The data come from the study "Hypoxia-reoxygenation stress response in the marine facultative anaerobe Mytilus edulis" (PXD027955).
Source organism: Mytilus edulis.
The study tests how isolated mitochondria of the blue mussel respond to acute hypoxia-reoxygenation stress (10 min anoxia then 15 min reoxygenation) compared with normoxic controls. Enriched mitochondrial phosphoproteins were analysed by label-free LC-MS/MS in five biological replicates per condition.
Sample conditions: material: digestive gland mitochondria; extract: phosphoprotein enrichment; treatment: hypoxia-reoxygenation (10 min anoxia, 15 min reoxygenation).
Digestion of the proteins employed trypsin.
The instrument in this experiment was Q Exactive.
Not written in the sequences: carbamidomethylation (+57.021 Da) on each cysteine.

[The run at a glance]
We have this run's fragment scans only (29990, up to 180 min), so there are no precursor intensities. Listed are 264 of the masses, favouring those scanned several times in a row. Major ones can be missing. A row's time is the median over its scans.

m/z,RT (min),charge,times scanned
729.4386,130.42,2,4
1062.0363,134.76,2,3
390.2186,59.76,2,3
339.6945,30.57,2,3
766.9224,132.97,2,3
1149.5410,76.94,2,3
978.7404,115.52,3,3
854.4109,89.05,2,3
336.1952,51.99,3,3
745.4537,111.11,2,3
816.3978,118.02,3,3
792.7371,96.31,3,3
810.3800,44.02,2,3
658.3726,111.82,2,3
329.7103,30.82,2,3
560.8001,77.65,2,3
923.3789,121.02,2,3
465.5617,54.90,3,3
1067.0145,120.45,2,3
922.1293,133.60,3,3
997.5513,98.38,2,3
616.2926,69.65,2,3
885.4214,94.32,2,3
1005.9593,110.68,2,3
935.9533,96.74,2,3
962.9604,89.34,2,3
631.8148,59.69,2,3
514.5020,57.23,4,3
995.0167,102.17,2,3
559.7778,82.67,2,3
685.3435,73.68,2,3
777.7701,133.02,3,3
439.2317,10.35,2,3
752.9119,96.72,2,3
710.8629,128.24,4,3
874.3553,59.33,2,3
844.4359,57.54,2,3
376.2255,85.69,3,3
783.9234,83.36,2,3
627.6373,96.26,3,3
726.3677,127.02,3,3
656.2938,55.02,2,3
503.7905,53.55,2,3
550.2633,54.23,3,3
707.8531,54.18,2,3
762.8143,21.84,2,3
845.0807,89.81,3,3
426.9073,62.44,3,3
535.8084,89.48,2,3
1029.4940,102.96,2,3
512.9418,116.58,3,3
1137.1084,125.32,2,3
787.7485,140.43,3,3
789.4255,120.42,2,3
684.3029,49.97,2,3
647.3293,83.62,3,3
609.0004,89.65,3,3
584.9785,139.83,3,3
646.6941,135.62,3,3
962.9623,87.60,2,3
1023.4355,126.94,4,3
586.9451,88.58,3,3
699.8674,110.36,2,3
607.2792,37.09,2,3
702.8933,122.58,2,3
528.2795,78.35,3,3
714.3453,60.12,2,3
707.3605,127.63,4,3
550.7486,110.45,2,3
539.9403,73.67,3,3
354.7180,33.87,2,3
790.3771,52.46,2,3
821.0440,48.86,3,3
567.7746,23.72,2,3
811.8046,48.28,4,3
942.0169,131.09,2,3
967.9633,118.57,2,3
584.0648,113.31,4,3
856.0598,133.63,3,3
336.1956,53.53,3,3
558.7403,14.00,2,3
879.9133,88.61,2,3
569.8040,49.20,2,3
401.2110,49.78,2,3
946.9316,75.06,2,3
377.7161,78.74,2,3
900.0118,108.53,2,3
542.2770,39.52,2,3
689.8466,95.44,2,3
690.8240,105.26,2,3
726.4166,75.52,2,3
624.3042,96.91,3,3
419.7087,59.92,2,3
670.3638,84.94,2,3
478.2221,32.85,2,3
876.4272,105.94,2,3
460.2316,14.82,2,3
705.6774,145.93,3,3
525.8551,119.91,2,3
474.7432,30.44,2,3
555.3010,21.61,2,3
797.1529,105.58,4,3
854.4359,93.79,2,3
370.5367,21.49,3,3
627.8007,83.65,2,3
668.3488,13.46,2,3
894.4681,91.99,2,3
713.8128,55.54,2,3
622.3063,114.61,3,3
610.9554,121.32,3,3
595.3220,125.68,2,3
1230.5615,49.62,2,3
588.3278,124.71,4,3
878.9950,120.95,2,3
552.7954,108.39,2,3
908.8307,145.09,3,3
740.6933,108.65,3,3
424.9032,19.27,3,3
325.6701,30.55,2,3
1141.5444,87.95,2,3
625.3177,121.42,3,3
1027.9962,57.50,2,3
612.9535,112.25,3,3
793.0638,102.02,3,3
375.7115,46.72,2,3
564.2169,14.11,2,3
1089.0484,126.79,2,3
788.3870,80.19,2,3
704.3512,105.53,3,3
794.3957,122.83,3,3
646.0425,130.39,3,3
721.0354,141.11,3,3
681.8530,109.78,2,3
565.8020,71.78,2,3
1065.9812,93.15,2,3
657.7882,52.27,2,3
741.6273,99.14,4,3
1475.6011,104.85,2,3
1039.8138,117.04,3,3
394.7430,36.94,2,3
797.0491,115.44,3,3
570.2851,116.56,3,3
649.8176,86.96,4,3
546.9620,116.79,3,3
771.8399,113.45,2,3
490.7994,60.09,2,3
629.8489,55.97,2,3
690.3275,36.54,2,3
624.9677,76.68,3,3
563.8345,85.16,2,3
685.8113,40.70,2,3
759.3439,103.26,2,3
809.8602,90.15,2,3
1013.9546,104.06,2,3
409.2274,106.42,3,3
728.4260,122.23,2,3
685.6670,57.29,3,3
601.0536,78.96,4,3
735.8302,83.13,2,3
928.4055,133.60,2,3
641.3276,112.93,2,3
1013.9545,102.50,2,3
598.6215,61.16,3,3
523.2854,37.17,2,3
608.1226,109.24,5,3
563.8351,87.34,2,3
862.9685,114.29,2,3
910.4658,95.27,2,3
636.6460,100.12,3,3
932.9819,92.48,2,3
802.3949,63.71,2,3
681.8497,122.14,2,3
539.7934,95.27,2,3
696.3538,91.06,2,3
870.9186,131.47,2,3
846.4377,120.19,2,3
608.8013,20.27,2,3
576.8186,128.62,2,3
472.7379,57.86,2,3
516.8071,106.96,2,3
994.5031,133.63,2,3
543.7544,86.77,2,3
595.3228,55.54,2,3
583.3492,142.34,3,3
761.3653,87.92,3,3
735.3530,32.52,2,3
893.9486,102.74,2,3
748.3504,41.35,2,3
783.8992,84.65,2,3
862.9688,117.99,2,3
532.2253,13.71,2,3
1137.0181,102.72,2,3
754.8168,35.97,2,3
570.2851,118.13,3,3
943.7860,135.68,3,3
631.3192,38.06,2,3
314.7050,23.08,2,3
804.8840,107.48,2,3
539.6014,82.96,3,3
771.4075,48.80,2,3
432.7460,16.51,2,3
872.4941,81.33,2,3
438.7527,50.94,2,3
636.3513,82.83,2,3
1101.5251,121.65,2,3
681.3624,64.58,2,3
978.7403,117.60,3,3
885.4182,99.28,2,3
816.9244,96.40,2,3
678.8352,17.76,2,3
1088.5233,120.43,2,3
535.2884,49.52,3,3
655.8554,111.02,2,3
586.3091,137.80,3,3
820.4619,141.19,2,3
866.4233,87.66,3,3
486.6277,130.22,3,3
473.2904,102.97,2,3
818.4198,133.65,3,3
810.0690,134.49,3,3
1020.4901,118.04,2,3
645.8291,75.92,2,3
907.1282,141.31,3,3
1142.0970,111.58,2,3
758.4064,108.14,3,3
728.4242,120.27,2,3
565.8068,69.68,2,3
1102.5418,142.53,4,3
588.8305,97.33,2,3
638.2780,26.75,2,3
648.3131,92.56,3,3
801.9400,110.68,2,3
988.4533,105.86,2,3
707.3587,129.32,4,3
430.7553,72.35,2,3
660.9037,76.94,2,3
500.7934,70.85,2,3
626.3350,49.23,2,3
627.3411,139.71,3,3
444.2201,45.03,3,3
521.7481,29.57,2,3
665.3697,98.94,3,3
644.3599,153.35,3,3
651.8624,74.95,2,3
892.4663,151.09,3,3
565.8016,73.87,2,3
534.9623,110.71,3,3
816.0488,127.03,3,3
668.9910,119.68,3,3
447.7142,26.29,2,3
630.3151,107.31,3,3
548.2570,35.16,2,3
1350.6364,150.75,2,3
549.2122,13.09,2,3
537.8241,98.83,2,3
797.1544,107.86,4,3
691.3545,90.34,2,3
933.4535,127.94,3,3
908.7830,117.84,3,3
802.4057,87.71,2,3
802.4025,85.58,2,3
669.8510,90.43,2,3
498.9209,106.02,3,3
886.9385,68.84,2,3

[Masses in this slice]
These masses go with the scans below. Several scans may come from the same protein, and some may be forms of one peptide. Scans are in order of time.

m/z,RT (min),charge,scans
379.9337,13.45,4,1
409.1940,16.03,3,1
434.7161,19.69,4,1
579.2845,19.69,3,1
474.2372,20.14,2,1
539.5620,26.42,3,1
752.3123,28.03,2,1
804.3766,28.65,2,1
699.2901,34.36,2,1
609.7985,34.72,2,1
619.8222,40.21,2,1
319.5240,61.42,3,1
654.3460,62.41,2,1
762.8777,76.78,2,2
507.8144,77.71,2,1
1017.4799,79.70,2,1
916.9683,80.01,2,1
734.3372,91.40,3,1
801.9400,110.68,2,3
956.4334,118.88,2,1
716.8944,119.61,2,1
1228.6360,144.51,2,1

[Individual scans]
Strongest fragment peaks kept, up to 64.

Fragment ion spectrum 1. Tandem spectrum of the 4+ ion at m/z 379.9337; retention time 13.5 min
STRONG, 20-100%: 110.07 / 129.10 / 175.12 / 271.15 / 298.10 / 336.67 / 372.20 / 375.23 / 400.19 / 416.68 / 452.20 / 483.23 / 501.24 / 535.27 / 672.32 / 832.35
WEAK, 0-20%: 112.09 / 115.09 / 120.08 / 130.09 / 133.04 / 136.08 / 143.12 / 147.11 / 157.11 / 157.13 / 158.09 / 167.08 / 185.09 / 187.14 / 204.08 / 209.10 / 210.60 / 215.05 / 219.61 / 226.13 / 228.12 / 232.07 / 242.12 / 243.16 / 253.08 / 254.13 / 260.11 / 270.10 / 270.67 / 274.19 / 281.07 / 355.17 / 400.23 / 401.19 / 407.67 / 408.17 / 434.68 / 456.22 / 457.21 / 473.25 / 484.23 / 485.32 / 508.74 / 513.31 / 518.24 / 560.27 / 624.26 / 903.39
What it could be:
1. RNETIACHCTVR, probability 99%
From: Large ribosomal subunit protein uL5 (MEDL_13007, A0A8S3QSS3)
Fragment assignments:
  175.12 y1 +R
  274.19 y2 +V
  375.23 y3 +T
  535.27 y4 +C
  672.32 y5 +H
  336.67 y5^2
  832.35 y6 +C
  416.68 y6^2
  903.39 y7 +A
  452.20 y7^2
  508.74 y8^2 +I
  271.15 b2 +RN
  400.19 b3 +E
  501.24 b4 +T
  157.11 y1-H2O
  158.09 y1-NH3
  518.24 y4-NH3
  407.67 y6-H2O^2
  408.17 y6-NH3^2
  254.13 b2-NH3
  483.23 b4-H2O
  242.12 b4-H2O^2
  372.20 a3
  473.25 a4
  204.08 AC-CO internal
  232.07 AC internal
  270.10 CH-CO internal
  298.10 CH internal
  110.07 Imm-H
  112.09 Imm-R-NH3
  133.04 Imm-C(cam)

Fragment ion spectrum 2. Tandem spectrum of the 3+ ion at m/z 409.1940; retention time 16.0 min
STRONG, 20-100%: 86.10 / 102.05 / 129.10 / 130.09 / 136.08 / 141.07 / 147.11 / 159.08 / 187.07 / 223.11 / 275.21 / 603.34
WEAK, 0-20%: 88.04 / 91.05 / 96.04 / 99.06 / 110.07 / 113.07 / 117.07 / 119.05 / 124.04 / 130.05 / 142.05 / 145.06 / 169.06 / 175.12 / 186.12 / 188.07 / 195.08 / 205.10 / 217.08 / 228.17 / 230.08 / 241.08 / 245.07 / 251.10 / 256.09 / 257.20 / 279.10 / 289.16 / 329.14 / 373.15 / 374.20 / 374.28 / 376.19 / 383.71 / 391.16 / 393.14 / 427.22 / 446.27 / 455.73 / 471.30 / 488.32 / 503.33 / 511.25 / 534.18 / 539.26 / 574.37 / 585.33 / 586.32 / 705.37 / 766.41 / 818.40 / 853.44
What it could be:
1. GEEGSYDNVKK, probability 99%
From: SLC13A2_3_5 (MEDL_1255, A0A8S3PP97)
Fragment assignments:
  147.11 y1 +K
  275.21 y2 +K
  374.28 y3 +V
  488.32 y4 +N
  603.34 y5 +D
  766.41 y6 +Y
  383.71 y6^2
  853.44 y7 +S
  427.22 y7^2
  455.73 y8^2 +G
  187.07 b2 +GE
  129.10 y1-H2O
  130.09 y1-NH3
  257.20 y2-H2O
  471.30 y4-NH3
  585.33 y5-H2O
  586.32 y5-NH3
  511.25 y9-H2O^2
  169.06 b2-H2O
  159.08 a2
  117.07 GS-CO internal
  145.06 GS internal
  223.11 SY-CO internal
  228.17 VK internal
  230.08 DN internal
  251.10 SY internal
  279.10 YD internal
  329.14 DNV internal
  393.14 YDN internal
  88.04 Imm-D
  102.05 Imm-E
  136.08 Imm-Y

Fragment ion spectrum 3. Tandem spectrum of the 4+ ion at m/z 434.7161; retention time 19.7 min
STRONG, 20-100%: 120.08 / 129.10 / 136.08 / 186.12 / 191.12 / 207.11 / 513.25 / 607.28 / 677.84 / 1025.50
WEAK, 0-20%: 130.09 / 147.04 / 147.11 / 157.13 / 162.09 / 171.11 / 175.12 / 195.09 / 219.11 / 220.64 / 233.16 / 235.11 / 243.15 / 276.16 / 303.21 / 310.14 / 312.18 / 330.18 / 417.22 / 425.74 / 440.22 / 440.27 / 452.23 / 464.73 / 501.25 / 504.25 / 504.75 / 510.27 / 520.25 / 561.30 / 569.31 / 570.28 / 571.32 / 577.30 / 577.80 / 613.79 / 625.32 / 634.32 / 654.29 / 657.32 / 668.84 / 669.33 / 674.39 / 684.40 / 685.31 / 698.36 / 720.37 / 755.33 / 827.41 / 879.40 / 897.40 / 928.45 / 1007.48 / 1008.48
What it could be:
1. YAFSGGKPTEEEHRK, probability 99%
From: Tryptophan--tRNA ligase, cytoplasmic (MEDL_639, A0A8S3PQD7)
Fragment assignments:
  147.11 y1 +K
  303.21 y2 +R
  440.27 y3 +H
  220.64 y3^2
  569.31 y4 +E
  698.36 y5 +E
  827.41 y6 +E
  928.45 y7 +T
  464.73 y7^2
  1025.50 y8 +P
  513.25 y8^2
  577.30 y9^2 +K
  634.32 y11^2 +GG
  677.84 y12^2 +S
  452.23 y12^3
  501.25 y13^3 +F
  235.11 b2 +YA
  129.10 y1-H2O
  130.09 y1-NH3
  276.16 y4-H2O^2
  504.25 y8-H2O^2
  625.32 y11-H2O^2
  668.84 y12-H2O^2
  669.33 y12-NH3^2
  207.11 a2
  186.12 GK internal
  191.12 AF-CO internal
  219.11 AF internal
  243.15 GGK internal
  330.18 SGGK internal
  120.08 Imm-F
  136.08 Imm-Y

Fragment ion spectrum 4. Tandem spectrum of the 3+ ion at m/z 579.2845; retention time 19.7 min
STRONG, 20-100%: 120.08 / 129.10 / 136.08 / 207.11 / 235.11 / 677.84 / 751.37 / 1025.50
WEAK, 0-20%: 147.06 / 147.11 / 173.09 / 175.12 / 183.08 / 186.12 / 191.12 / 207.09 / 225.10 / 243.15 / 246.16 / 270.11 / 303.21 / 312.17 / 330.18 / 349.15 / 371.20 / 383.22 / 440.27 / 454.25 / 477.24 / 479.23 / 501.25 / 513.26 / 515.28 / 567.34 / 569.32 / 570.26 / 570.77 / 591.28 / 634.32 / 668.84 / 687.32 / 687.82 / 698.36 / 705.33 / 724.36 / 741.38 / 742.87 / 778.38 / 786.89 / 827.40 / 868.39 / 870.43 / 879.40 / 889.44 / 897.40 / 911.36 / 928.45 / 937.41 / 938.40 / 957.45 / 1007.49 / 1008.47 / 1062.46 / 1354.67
The same neutral mass as scan 3, at another charge and at about the same time. Shared peaks include that scan's y5, y6, y7, y8, y8^2, y11^2, y12^2 and y13^3.
What it could be:
1. YAFSGGKPTEEEHRK, probability 99%
From: Tryptophan--tRNA ligase, cytoplasmic (MEDL_639, A0A8S3PQD7)
Fragment assignments:
  147.11 y1 +K
  303.21 y2 +R
  440.27 y3 +H
  569.32 y4 +E
  698.36 y5 +E
  827.40 y6 +E
  928.45 y7 +T
  1025.50 y8 +P
  513.26 y8^2
  634.32 y11^2 +GGK
  1354.67 y12 +S
  677.84 y12^2
  751.37 y13^2 +F
  501.25 y13^3
  786.89 y14^2 +A
  235.11 b2 +YA
  129.10 y1-H2O
  1007.49 y8-H2O
  1008.47 y8-NH3
  668.84 y12-H2O^2
  742.87 y13-NH3^2
  778.38 y14-NH3^2
  207.11 a2
  186.12 GK internal
  243.15 GGK internal
  330.18 SGGK internal
  349.15 FSGG internal
  120.08 Imm-F
  136.08 Imm-Y

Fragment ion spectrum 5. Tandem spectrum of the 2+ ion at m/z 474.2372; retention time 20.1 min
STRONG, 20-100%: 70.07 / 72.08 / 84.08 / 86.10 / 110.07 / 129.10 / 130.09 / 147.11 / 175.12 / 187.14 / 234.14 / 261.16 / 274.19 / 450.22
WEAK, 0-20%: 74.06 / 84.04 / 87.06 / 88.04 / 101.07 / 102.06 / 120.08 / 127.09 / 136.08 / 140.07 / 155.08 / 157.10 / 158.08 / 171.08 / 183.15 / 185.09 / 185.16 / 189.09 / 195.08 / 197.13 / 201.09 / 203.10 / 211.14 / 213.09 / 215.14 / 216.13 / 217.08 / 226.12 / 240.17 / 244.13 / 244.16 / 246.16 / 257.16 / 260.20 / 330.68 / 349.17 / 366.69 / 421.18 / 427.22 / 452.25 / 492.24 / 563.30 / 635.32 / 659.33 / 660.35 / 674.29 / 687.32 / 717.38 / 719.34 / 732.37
What it could be:
1. ETGPITDSK, probability 99%
From: alkaline phosphatase (MEDL_55813, A0A8S3UCU8)
Fragment assignments:
  147.11 y1 +K
  234.14 y2 +S
  349.17 y3 +D
  450.22 y4 +T
  563.30 y5 +I
  660.35 y6 +P
  330.68 y6^2
  717.38 y7 +G
  129.10 y1-H2O
  130.09 y1-NH3
  216.13 y2-H2O
  213.09 b2-H2O
  102.06 a1
  203.10 a2
  427.22 PITD internal
  70.07 Imm-P
  74.06 Imm-T
  84.04 Imm-E-H2O
  84.08 Imm-K-NH3
  86.10 Imm-L/I
  88.04 Imm-D

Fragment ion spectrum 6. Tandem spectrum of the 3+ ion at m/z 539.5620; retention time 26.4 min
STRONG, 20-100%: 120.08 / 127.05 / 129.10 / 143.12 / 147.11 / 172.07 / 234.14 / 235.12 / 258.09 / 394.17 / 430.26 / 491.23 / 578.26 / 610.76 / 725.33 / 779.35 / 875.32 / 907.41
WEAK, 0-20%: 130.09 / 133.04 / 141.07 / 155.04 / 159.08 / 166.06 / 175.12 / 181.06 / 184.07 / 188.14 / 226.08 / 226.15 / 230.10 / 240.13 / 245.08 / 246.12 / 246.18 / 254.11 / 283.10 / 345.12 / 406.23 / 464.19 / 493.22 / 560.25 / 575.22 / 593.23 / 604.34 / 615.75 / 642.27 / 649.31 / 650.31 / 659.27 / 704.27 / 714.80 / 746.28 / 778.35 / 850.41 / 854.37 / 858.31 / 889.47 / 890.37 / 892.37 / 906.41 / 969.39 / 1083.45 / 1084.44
What it could be:
1. GNQPHNDEFSPCSK, probability 99%
From: ADAM10 (MEDL_12930, A0A8S3QYU6)
Fragment assignments:
  147.11 y1 +K
  234.14 y2 +S
  394.17 y3 +C
  491.23 y4 +P
  246.12 y4^2
  578.26 y5 +S
  725.33 y6 +F
  854.37 y7 +E
  969.39 y8 +D
  1083.45 y9 +N
  610.76 y10^2 +H
  659.27 y11^2 +P
  172.07 b2 +GN
  129.10 y1-H2O
  130.09 y1-NH3
  560.25 y5-H2O
  714.80 y12-NH3^2
  155.04 b2-NH3
  283.10 b3-NH3
  746.28 b7-NH3
  875.32 b8-NH3
  230.10 PC-CO internal
  235.12 PH internal
  245.08 DE internal
  258.09 PC internal
  345.12 SPC internal
  464.19 PHND internal
  593.23 PHNDE internal
  120.08 Imm-F
  133.04 Imm-C(cam)

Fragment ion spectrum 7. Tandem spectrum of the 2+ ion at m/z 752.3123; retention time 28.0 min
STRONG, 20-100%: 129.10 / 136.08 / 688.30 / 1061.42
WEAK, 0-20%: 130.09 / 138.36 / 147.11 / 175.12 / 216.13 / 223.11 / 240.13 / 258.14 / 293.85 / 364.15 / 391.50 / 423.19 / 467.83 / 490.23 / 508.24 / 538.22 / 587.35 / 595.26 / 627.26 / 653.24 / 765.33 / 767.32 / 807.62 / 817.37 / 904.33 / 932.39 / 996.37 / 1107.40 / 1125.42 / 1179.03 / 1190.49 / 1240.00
What it could be:
1. YSKEDDLDDM[Oxidation]EK, probability 99%
From: Transmembrane 9 superfamily member (MEDL_48624, A0A8S3TRA1)
Fragment assignments:
  147.11 y1 +K
  423.19 y3 +M[Oxidation]E
  538.22 y4 +D
  653.24 y5 +D
  996.37 y8 +DDL
  1125.42 y9 +E
  627.26 y10^2 +K
  508.24 b4
  129.10 y1-H2O
  130.09 y1-NH3
  258.14 y2-H2O
  932.39 y8-CH4SO
  1061.42 y9-CH4SO
  1107.40 y9-H2O
  595.26 y10-CH4SO^2
  490.23 b4-H2O
  223.11 a2
  136.08 Imm-Y

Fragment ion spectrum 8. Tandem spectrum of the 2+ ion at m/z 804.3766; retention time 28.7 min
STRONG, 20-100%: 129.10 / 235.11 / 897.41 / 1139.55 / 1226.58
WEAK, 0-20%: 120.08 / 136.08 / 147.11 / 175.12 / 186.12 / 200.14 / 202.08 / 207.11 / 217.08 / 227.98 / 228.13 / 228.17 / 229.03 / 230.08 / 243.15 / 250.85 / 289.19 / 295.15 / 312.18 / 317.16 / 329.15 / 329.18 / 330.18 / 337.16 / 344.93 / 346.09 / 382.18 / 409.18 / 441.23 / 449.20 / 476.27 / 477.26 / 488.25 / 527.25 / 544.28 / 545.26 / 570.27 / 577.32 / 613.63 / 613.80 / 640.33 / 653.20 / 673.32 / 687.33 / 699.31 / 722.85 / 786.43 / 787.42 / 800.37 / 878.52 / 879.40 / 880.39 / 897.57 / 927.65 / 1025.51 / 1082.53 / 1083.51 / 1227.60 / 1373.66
Compared with scan 4, the neutral mass is about 128.09 Da lighter. Shared peaks include scan 4's b2. Moved by the same mass: that scan's y2 to 175.12 (y1 here), y3 to 312.18 (y2 here), y4 to 441.23 (y3 here), y5 to 570.27 (y4 here), y6 to 699.31 (y5 here).
What it could be:
1. YAFSGGKPTEEEHR, probability 99%
From: Tryptophan--tRNA ligase, cytoplasmic (MEDL_639, A0A8S3PQD7)
Fragment assignments:
  175.12 y1 +R
  312.18 y2 +H
  441.23 y3 +E
  570.27 y4 +E
  699.31 y5 +E
  800.37 y6 +T
  897.41 y7 +P
  449.20 y7^2
  1025.51 y8 +K
  1082.53 y9 +G
  1139.55 y10 +G
  1226.58 y11 +S
  613.80 y11^2
  1373.66 y12 +F
  687.33 y12^2
  722.85 y13^2 +A
  235.11 b2 +YA
  382.18 b3 +F
  295.15 y2-NH3
  879.40 y7-H2O
  880.39 y7-NH3
  207.11 a2
  186.12 GK internal
  202.08 SGG internal
  243.15 GGK internal
  330.18 SGGK internal
  120.08 Imm-F
  136.08 Imm-Y

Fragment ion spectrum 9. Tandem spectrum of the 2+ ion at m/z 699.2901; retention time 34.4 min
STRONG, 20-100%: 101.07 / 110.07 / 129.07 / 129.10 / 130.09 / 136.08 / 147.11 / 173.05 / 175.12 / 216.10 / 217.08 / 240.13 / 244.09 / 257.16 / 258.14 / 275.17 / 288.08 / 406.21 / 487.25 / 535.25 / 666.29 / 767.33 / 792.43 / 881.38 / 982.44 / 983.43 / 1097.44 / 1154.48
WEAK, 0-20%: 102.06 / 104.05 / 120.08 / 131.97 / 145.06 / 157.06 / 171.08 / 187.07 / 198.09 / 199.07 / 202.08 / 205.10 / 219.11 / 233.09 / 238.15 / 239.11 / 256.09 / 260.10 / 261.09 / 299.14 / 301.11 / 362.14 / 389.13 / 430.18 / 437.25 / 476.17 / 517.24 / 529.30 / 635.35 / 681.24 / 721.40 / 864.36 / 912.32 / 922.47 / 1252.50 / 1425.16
What it could be:
1. GAN[Deamidated]GDTNTMEMQK, probability 90%
From: SLC13A2_3_5 (MEDL_1255, A0A8S3PP97)
Fragment assignments:
  147.11 y1 +K
  275.17 y2 +Q
  406.21 y3 +M
  535.25 y4 +E
  666.29 y5 +M
  767.33 y6 +T
  881.38 y7 +N
  982.44 y8 +T
  1097.44 y9 +D
  1154.48 y10 +G
  129.07 b2 +GA
  244.09 b3 +N[Deamidated]
  301.11 b4 +G
  129.10 y1-H2O
  130.09 y1-NH3
  257.16 y2-H2O
  258.14 y2-NH3
  517.24 y4-H2O
  864.36 y7-NH3
  101.07 a2
  216.10 a3
  145.06 N[Deamidated]G-CO internal
  173.05 N[Deamidated]G internal
  187.07 AN[Deamidated] internal
  199.07 DT-H2O internal
  205.10 TM-CO internal
  217.08 DT internal
  233.09 TM internal
  260.10 MQ internal
  261.09 ME internal
  288.08 N[Deamidated]GD internal
  102.06 Imm-E
  104.05 Imm-M

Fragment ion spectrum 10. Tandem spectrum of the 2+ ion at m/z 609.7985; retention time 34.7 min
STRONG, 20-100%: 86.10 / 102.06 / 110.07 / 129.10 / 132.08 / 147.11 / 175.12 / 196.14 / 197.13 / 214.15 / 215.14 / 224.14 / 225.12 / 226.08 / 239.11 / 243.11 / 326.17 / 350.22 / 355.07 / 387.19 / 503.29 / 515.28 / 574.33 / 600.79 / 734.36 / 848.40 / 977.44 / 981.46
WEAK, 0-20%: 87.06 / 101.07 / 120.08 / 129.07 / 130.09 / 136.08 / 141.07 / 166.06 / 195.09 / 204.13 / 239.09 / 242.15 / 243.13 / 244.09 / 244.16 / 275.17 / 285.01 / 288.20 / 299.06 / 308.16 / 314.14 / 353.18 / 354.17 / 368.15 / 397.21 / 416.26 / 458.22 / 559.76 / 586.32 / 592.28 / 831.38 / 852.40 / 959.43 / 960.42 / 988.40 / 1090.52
What it could be:
1. QLENCASQIR, probability 99%
From: PITPNM (MEDL_14233, A0A8S3QSG1)
Fragment assignments:
  175.12 y1 +R
  288.20 y2 +I
  416.26 y3 +Q
  503.29 y4 +S
  574.33 y5 +A
  734.36 y6 +C
  848.40 y7 +N
  977.44 y8 +E
  1090.52 y9 +L
  242.15 b2 +QL
  831.38 y7-NH3
  959.43 y8-H2O
  960.42 y8-NH3
  224.14 b2-H2O
  225.12 b2-NH3
  353.18 b3-H2O
  354.17 b3-NH3
  101.07 a1
  214.15 a2
  600.79 parent-H2O^2
  215.14 LE-CO internal
  226.08 EN-H2O internal
  243.13 LE internal
  244.09 EN internal
  86.10 Imm-L/I
  87.06 Imm-N
  102.06 Imm-E

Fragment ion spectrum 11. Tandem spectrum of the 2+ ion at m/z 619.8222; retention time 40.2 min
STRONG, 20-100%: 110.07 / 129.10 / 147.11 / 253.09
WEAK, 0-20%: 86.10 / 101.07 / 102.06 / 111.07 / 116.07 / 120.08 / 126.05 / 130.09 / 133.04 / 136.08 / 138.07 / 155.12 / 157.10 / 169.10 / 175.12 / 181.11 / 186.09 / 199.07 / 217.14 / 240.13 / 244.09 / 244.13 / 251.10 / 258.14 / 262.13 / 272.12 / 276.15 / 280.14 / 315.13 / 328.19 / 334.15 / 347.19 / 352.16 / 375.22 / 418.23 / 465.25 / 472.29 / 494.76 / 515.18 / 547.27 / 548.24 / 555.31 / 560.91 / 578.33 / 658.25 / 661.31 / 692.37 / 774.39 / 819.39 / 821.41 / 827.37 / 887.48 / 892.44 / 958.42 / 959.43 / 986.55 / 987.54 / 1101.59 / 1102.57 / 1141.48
What it could be:
1. HDVLLNEAAEK, probability 99%
From: PITPNM (MEDL_14233, A0A8S3QSG1)
Fragment assignments:
  147.11 y1 +K
  276.15 y2 +E
  347.19 y3 +A
  418.23 y4 +A
  547.27 y5 +E
  661.31 y6 +N
  774.39 y7 +L
  887.48 y8 +L
  986.55 y9 +V
  1101.59 y10 +D
  253.09 b2 +HD
  352.16 b3 +V
  465.25 b4 +L
  578.33 b5 +L
  692.37 b6 +N
  821.41 b7 +E
  892.44 b8 +A
  129.10 y1-H2O
  130.09 y1-NH3
  258.14 y2-H2O
  334.15 b3-H2O
  244.09 NE internal
  315.13 NEA internal
  328.19 DVL internal
  86.10 Imm-L/I
  102.06 Imm-E
  110.07 Imm-H

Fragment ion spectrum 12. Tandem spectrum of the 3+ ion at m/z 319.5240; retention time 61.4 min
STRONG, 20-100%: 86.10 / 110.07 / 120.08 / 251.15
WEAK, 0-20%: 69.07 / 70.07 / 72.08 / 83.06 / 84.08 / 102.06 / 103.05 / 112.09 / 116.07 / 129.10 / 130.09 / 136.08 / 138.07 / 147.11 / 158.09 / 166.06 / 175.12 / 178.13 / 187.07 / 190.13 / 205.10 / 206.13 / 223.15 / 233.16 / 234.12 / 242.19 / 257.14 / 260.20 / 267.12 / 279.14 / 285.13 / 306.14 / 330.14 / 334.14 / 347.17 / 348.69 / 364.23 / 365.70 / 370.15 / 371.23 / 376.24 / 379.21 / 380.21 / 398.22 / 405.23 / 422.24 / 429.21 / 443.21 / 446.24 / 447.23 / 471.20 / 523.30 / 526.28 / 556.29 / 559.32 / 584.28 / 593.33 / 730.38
What it could be:
1. ILHFGELK, probability 99%
From: AQP1 (MEDL_30499, A0A8S3S6R5)
Fragment assignments:
  147.11 y1 +K
  260.20 y2 +L
  593.33 y5 +FGE
  730.38 y6 +H
  365.70 y6^2
  422.24 y7^2 +L
  364.23 b3 +ILH
  129.10 y1-H2O
  130.09 y1-NH3
  242.19 y2-H2O
  371.23 y3-H2O
  187.07 GE internal
  205.10 FG internal
  223.15 LH-CO internal
  251.15 LH internal
  257.14 HF-CO internal
  285.13 HF internal
  334.14 FGE internal
  398.22 LHF internal
  471.20 HFGE internal
  84.08 Imm-K-NH3
  86.10 Imm-L/I
  102.06 Imm-E
  110.07 Imm-H
  120.08 Imm-F

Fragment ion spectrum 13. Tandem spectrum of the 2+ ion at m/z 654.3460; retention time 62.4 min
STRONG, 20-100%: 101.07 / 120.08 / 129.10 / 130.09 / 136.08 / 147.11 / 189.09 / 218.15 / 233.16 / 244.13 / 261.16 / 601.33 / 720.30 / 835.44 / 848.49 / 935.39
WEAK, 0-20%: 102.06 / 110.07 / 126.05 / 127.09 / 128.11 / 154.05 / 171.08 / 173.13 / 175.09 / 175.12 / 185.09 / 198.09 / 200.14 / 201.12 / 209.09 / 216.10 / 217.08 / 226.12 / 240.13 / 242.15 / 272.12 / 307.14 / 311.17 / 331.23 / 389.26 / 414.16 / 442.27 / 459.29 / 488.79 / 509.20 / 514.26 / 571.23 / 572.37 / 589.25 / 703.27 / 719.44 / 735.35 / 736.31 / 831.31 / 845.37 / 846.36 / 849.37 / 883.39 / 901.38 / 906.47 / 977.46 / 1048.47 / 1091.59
What it could be:
1. SEDKEFIQLAK, probability 99%
From: SLC13A2_3_5 (MEDL_1255, A0A8S3PP97)
Fragment assignments:
  147.11 y1 +K
  218.15 y2 +A
  331.23 y3 +L
  459.29 y4 +Q
  572.37 y5 +I
  719.44 y6 +F
  848.49 y7 +E
  488.79 y8^2 +K
  217.08 b2 +SE
  589.25 b5 +DKE
  736.31 b6 +F
  977.46 b8 +IQ
  129.10 y1-H2O
  130.09 y1-NH3
  200.14 y2-H2O
  201.12 y2-NH3
  442.27 y4-NH3
  571.23 b5-H2O
  189.09 a2
  101.07 Imm-Q
  102.06 Imm-E
  120.08 Imm-F

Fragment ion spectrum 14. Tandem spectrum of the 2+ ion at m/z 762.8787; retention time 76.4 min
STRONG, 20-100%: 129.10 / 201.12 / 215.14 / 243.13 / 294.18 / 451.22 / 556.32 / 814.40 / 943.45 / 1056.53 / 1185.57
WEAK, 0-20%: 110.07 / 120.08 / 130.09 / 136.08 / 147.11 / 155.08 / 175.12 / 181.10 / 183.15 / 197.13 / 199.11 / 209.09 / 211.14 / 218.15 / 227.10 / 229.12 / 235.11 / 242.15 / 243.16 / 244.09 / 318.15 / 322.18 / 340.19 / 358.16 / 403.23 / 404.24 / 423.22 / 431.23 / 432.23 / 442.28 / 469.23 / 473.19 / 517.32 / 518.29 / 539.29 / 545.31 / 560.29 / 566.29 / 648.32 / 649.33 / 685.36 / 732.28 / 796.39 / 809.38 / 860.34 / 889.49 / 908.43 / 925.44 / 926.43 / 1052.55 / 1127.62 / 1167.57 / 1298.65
What it could be:
1. EPIEIEEENGPIR, probability 99%
From: SLC13A2_3_5 (MEDL_1255, A0A8S3PP97)
Fragment assignments:
  175.12 y1 +R
  442.28 y4 +GPI
  556.32 y5 +N
  685.36 y6 +E
  814.40 y7 +E
  943.45 y8 +E
  1056.53 y9 +I
  1185.57 y10 +E
  1298.65 y11 +I
  227.10 b2 +EP
  340.19 b3 +I
  469.23 b4 +E
  539.29 y5-NH3
  796.39 y7-H2O
  925.44 y8-H2O
  926.43 y8-NH3
  1167.57 y10-H2O
  209.09 b2-H2O
  322.18 b3-H2O
  451.22 b4-H2O
  199.11 a2
  155.08 GP internal
  183.15 PI-CO internal
  211.14 PI internal
  215.14 IE-CO internal
  243.13 IE internal
  244.09 EN internal

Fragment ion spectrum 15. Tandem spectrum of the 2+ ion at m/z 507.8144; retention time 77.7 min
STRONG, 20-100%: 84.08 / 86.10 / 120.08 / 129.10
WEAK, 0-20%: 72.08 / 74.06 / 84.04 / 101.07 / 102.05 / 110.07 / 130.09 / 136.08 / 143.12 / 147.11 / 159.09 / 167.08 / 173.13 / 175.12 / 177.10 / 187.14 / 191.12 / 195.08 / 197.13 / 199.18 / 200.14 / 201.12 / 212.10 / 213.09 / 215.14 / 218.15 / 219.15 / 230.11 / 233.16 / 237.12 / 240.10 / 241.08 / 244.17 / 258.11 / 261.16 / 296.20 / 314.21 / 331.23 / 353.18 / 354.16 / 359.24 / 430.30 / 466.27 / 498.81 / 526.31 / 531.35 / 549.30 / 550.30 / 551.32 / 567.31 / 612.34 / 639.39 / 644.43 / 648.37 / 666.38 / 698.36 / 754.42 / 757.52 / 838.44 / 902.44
What it could be:
1. QELITVLAK, probability 99%
From: Tryptophan--tRNA ligase, cytoplasmic (MEDL_639, A0A8S3PQD7)
Fragment assignments:
  147.11 y1 +K
  218.15 y2 +A
  331.23 y3 +L
  430.30 y4 +V
  531.35 y5 +T
  644.43 y6 +I
  757.52 y7 +L
  258.11 b2 +QE
  129.10 y1-H2O
  130.09 y1-NH3
  200.14 y2-H2O
  201.12 y2-NH3
  314.21 y3-NH3
  240.10 b2-H2O
  241.08 b2-NH3
  353.18 b3-H2O
  354.16 b3-NH3
  466.27 b4-H2O
  567.31 b5-H2O
  666.38 b6-H2O
  101.07 a1
  230.11 a2
  498.81 parent-H2O^2
  187.14 IT-CO internal
  197.13 IT-H2O internal
  215.14 IT internal
  72.08 Imm-V
  74.06 Imm-T
  84.04 Imm-E-H2O
  84.08 Imm-K-NH3
  86.10 Imm-L/I
  102.05 Imm-E

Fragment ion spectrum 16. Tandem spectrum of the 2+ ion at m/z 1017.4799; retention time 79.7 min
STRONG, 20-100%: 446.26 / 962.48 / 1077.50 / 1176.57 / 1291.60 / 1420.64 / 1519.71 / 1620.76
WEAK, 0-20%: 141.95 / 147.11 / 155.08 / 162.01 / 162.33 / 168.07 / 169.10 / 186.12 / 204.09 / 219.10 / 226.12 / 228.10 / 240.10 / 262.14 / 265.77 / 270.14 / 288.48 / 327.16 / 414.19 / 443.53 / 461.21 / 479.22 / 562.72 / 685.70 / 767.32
What it could be:
1. STGPATVEDVDDSSNLAIDK, probability 99%
From: GIPC (MEDL_34627, A0A8S3ST22)
Fragment assignments:
  147.11 y1 +K
  262.14 y2 +D
  446.26 y4 +AI
  962.48 y9
  1077.50 y10 +D
  1176.57 y11 +V
  1291.60 y12 +D
  1420.64 y13 +E
  1519.71 y14 +V
  1620.76 y15 +T
  414.19 b5
  228.10 b3-H2O
  155.08 GP internal
  169.10 PA internal
  226.12 GPA internal
  270.14 PAT internal
  327.16 TGPA internal

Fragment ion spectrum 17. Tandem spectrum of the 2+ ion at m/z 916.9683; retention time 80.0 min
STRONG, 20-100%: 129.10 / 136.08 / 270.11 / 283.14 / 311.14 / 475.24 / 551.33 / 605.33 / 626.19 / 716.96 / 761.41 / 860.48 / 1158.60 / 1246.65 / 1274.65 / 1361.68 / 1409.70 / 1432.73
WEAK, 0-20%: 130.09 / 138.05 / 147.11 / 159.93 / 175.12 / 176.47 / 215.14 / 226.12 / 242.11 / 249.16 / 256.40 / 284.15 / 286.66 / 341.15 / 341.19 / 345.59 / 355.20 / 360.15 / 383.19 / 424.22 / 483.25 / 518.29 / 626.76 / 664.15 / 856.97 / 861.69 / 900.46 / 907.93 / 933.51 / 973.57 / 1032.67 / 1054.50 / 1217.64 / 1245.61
What it could be:
1. EGTLASGDELVGVSGQSVK, probability 99%
From: PRKCA-binding protein (MEDL_6599, A0A8S3Q4N6)
Fragment assignments:
  147.11 y1 +K
  518.29 y5
  605.33 y6 +S
  761.41 y8 +GV
  860.48 y9 +V
  973.57 y10 +L
  1217.64 y12 +DE
  1274.65 y13 +G
  1361.68 y14 +S
  1432.73 y15 +A
  129.10 y1-H2O
  130.09 y1-NH3
  270.11 b3-H2O
  383.19 b4-H2O
  1054.50 b11-H2O

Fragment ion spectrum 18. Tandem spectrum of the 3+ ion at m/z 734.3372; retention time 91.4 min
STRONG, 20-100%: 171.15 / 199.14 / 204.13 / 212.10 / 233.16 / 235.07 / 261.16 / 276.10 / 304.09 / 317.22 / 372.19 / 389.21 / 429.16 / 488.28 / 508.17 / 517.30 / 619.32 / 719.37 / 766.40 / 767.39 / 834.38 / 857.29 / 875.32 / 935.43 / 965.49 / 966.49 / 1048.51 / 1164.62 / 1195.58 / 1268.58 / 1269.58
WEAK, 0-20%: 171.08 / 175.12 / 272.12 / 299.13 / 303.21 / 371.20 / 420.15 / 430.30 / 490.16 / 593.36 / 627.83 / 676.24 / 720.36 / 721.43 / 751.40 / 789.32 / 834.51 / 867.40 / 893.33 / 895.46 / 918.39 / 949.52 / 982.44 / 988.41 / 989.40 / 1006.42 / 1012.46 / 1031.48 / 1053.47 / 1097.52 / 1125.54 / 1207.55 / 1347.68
What it could be:
1. M[Oxidation]SASDPNSSIFLTDSDEQIK, probability 90%
From: Tryptophan--tRNA ligase, cytoplasmic (MEDL_639, A0A8S3PQD7)
Fragment assignments:
  517.30 y4
  834.38 y7 +DSD
  935.43 y8 +T
  1048.51 y9 +L
  1195.58 y10 +F
  235.07 b2 +M[Oxidation]S
  508.17 b5 +ASD
  893.33 b9
  1006.42 b10 +I
  1031.48 y9-NH3
  171.08 b2-CH4SO
  490.16 b5-H2O
  875.32 b9-H2O
  988.41 b10-H2O
  989.40 b10-NH3
  299.13 PNS internal

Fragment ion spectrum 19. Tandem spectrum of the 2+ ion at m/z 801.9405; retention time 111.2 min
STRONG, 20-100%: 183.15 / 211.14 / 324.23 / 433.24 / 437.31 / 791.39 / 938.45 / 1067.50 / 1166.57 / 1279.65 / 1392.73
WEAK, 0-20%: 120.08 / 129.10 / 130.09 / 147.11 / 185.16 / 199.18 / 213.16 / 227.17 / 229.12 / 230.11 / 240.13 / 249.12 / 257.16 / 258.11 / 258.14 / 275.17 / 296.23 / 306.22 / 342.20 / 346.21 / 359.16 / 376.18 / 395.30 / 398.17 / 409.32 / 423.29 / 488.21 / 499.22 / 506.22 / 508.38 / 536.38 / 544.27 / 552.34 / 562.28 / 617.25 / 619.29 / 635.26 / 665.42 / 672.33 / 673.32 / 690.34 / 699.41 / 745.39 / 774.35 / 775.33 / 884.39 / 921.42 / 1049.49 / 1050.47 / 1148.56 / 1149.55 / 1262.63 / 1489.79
What it could be: unidentified

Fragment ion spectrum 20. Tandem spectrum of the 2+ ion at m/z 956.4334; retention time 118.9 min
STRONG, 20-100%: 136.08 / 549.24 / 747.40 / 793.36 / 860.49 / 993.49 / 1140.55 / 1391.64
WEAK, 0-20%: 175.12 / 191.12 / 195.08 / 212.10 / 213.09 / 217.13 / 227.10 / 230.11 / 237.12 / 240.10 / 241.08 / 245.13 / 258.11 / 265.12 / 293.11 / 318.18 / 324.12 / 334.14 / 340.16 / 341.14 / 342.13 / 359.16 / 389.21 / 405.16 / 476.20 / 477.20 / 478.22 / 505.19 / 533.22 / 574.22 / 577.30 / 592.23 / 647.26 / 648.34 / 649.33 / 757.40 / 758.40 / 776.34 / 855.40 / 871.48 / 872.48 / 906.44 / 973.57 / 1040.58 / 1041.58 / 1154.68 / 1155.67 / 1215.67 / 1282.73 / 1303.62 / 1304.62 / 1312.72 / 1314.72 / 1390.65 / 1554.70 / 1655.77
What it could be:
1. QETYSYFSLPFCAGNK, probability 99%
From: Transmembrane 9 superfamily member (MEDL_48624, A0A8S3TRA1)
Fragment assignments:
  318.18 y3 +GNK
  389.21 y4 +A
  549.24 y5 +C
  793.36 y7 +PF
  906.44 y8 +L
  993.49 y9 +S
  1140.55 y10 +F
  1303.62 y11 +Y
  1390.65 y12 +S
  258.11 b2 +QE
  359.16 b3 +T
  776.34 y7-NH3
  240.10 b2-H2O
  241.08 b2-NH3
  341.14 b3-H2O
  342.13 b3-NH3
  505.19 b4-NH3
  230.11 a2
  217.13 PF-CO internal
  237.12 TY-CO internal
  245.13 PF internal
  265.12 TY internal
  405.16 PFC internal
  533.22 PFCAG internal
  647.26 PFCAGN internal
  136.08 Imm-Y
  1304.62 y11+i

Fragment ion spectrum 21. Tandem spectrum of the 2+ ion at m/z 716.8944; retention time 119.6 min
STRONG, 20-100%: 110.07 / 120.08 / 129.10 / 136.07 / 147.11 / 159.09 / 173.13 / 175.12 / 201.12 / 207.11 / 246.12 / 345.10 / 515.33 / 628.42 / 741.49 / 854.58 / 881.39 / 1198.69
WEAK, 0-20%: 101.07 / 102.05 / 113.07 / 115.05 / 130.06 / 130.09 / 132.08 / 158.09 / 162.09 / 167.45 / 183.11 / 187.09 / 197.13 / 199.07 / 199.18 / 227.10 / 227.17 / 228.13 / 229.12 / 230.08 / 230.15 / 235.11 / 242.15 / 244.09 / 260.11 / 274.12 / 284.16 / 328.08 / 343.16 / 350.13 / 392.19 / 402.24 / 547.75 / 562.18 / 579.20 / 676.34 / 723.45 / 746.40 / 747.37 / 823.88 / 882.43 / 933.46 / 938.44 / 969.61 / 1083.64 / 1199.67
What it could be:
1. SFDNDILILQVR, probability 99%
From: MACPF domain-containing protein (MEDL_41642, A0A8S3TI81)
Fragment assignments:
  175.12 y1 +R
  402.24 y3 +QV
  515.33 y4 +L
  628.42 y5 +I
  741.49 y6 +L
  854.58 y7 +I
  969.61 y8 +D
  1083.64 y9 +N
  235.11 b2 +SF
  350.13 b3 +D
  579.20 b5 +ND
  158.09 y1-NH3
  562.18 b5-NH3
  207.11 a2
  199.18 IL-CO internal
  201.12 DI-CO internal
  227.17 IL internal
  228.13 QV internal
  229.12 DI internal
  230.08 DN internal
  242.15 LQ internal
  343.16 NDI internal
  345.10 DND internal
  101.07 Imm-Q
  120.08 Imm-F

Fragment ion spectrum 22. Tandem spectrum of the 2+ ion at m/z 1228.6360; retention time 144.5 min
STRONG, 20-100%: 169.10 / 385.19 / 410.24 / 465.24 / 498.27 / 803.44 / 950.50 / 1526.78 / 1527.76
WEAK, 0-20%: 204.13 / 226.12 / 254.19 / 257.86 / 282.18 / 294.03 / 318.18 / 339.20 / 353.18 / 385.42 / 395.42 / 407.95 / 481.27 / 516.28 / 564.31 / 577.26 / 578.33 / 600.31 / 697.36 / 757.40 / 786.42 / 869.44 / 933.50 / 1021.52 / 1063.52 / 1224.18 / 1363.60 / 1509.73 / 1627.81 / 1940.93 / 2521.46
What it could be:
1. ISFPAIQATPSFSSAFPQIFNGK picked at isotope +1, probability 90%
From: Tryptophan--tRNA ligase, cytoplasmic (MEDL_639, A0A8S3PQD7)
Fragment assignments:
  204.13 y2 +GK
  318.18 y3 +N
  465.24 y4 +F
  578.33 y5 +I
  803.44 y7 +PQ
  950.50 y8 +F
  1526.78 y14
  1627.81 y15 +T
  516.28 b5
  786.42 y7-NH3
  933.50 y8-NH3
  1509.73 y14-NH3
  498.27 b5-H2O
  169.10 PA internal
  226.12 PQ internal
  282.18 PAI internal
  410.24 PAIQ internal
  577.26 PSFSSA internal
  600.31 PQIFN internal

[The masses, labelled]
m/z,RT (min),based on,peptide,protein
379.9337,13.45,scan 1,RNETIACHCTVR,Large ribosomal subunit protein uL5 (A0A8S3QSS3)
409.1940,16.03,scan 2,GEEGSYDNVKK,SLC13A2_3_5 (A0A8S3PP97)
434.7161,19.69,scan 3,YAFSGGKPTEEEHRK,"Tryptophan--tRNA ligase, cytoplasmic (A0A8S3PQD7)"
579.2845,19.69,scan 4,YAFSGGKPTEEEHRK,"Tryptophan--tRNA ligase, cytoplasmic (A0A8S3PQD7)"
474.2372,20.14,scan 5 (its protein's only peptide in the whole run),ETGPITDSK,alkaline phosphatase (A0A8S3UCU8) (rests on one peptide)
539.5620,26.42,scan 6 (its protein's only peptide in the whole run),GNQPHNDEFSPCSK,ADAM10 (A0A8S3QYU6) (rests on one peptide)
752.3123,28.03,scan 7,YSKEDDLDDM[Oxidation]EK,Transmembrane 9 superfamily member (A0A8S3TRA1)
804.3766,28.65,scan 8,YAFSGGKPTEEEHR,"Tryptophan--tRNA ligase, cytoplasmic (A0A8S3PQD7)"
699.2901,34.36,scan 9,GAN[Deamidated]GDTNTMEMQK,SLC13A2_3_5 (A0A8S3PP97)
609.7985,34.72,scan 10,QLENCASQIR,PITPNM (A0A8S3QSG1)
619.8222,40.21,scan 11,HDVLLNEAAEK,PITPNM (A0A8S3QSG1)
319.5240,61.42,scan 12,ILHFGELK,AQP1 (A0A8S3S6R5)
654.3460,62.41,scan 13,SEDKEFIQLAK,SLC13A2_3_5 (A0A8S3PP97)
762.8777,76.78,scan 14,EPIEIEEENGPIR,SLC13A2_3_5 (A0A8S3PP97)
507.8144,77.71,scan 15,QELITVLAK,"Tryptophan--tRNA ligase, cytoplasmic (A0A8S3PQD7)"
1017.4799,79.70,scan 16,STGPATVEDVDDSSNLAIDK,GIPC (A0A8S3ST22)
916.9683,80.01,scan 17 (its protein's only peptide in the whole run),EGTLASGDELVGVSGQSVK,PRKCA-binding protein (A0A8S3Q4N6) (rests on one peptide)
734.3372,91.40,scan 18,M[Oxidation]SASDPNSSIFLTDSDEQIK,"Tryptophan--tRNA ligase, cytoplasmic (A0A8S3PQD7)"
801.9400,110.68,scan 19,no label,-
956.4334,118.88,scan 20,QETYSYFSLPFCAGNK,Transmembrane 9 superfamily member (A0A8S3TRA1)
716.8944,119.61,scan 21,SFDNDILILQVR,MACPF domain-containing protein (A0A8S3TI81)
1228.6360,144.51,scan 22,ISFPAIQATPSFSSAFPQIFNGK picked at isotope +1,"Tryptophan--tRNA ligase, cytoplasmic (A0A8S3PQD7)"

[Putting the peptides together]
- Scans 2, 9, 13 and 14: 4 peptides of SLC13A2_3_5 (MEDL_1255, A0A8S3PP97). These scans cover residues 204-216, 221-244 and 328-338 of its 643 residues.
- Scans 3, 4, 8, 15, 18 and 22: 5 peptides of Tryptophan--tRNA ligase, cytoplasmic (MEDL_639, A0A8S3PQD7). These scans cover residues 217-239, 289-308, 314-328 and 371-379 of its 409 residues.
- Scans 7 and 20: 2 peptides of Transmembrane 9 superfamily member (MEDL_48624, A0A8S3TRA1). These scans cover residues 48-63 and 248-259 of its 582 residues.
- Scans 10 and 11: 2 peptides of PITPNM (MEDL_14233, A0A8S3QSG1). These scans cover residues 196-206 and 561-570 of its 610 residues.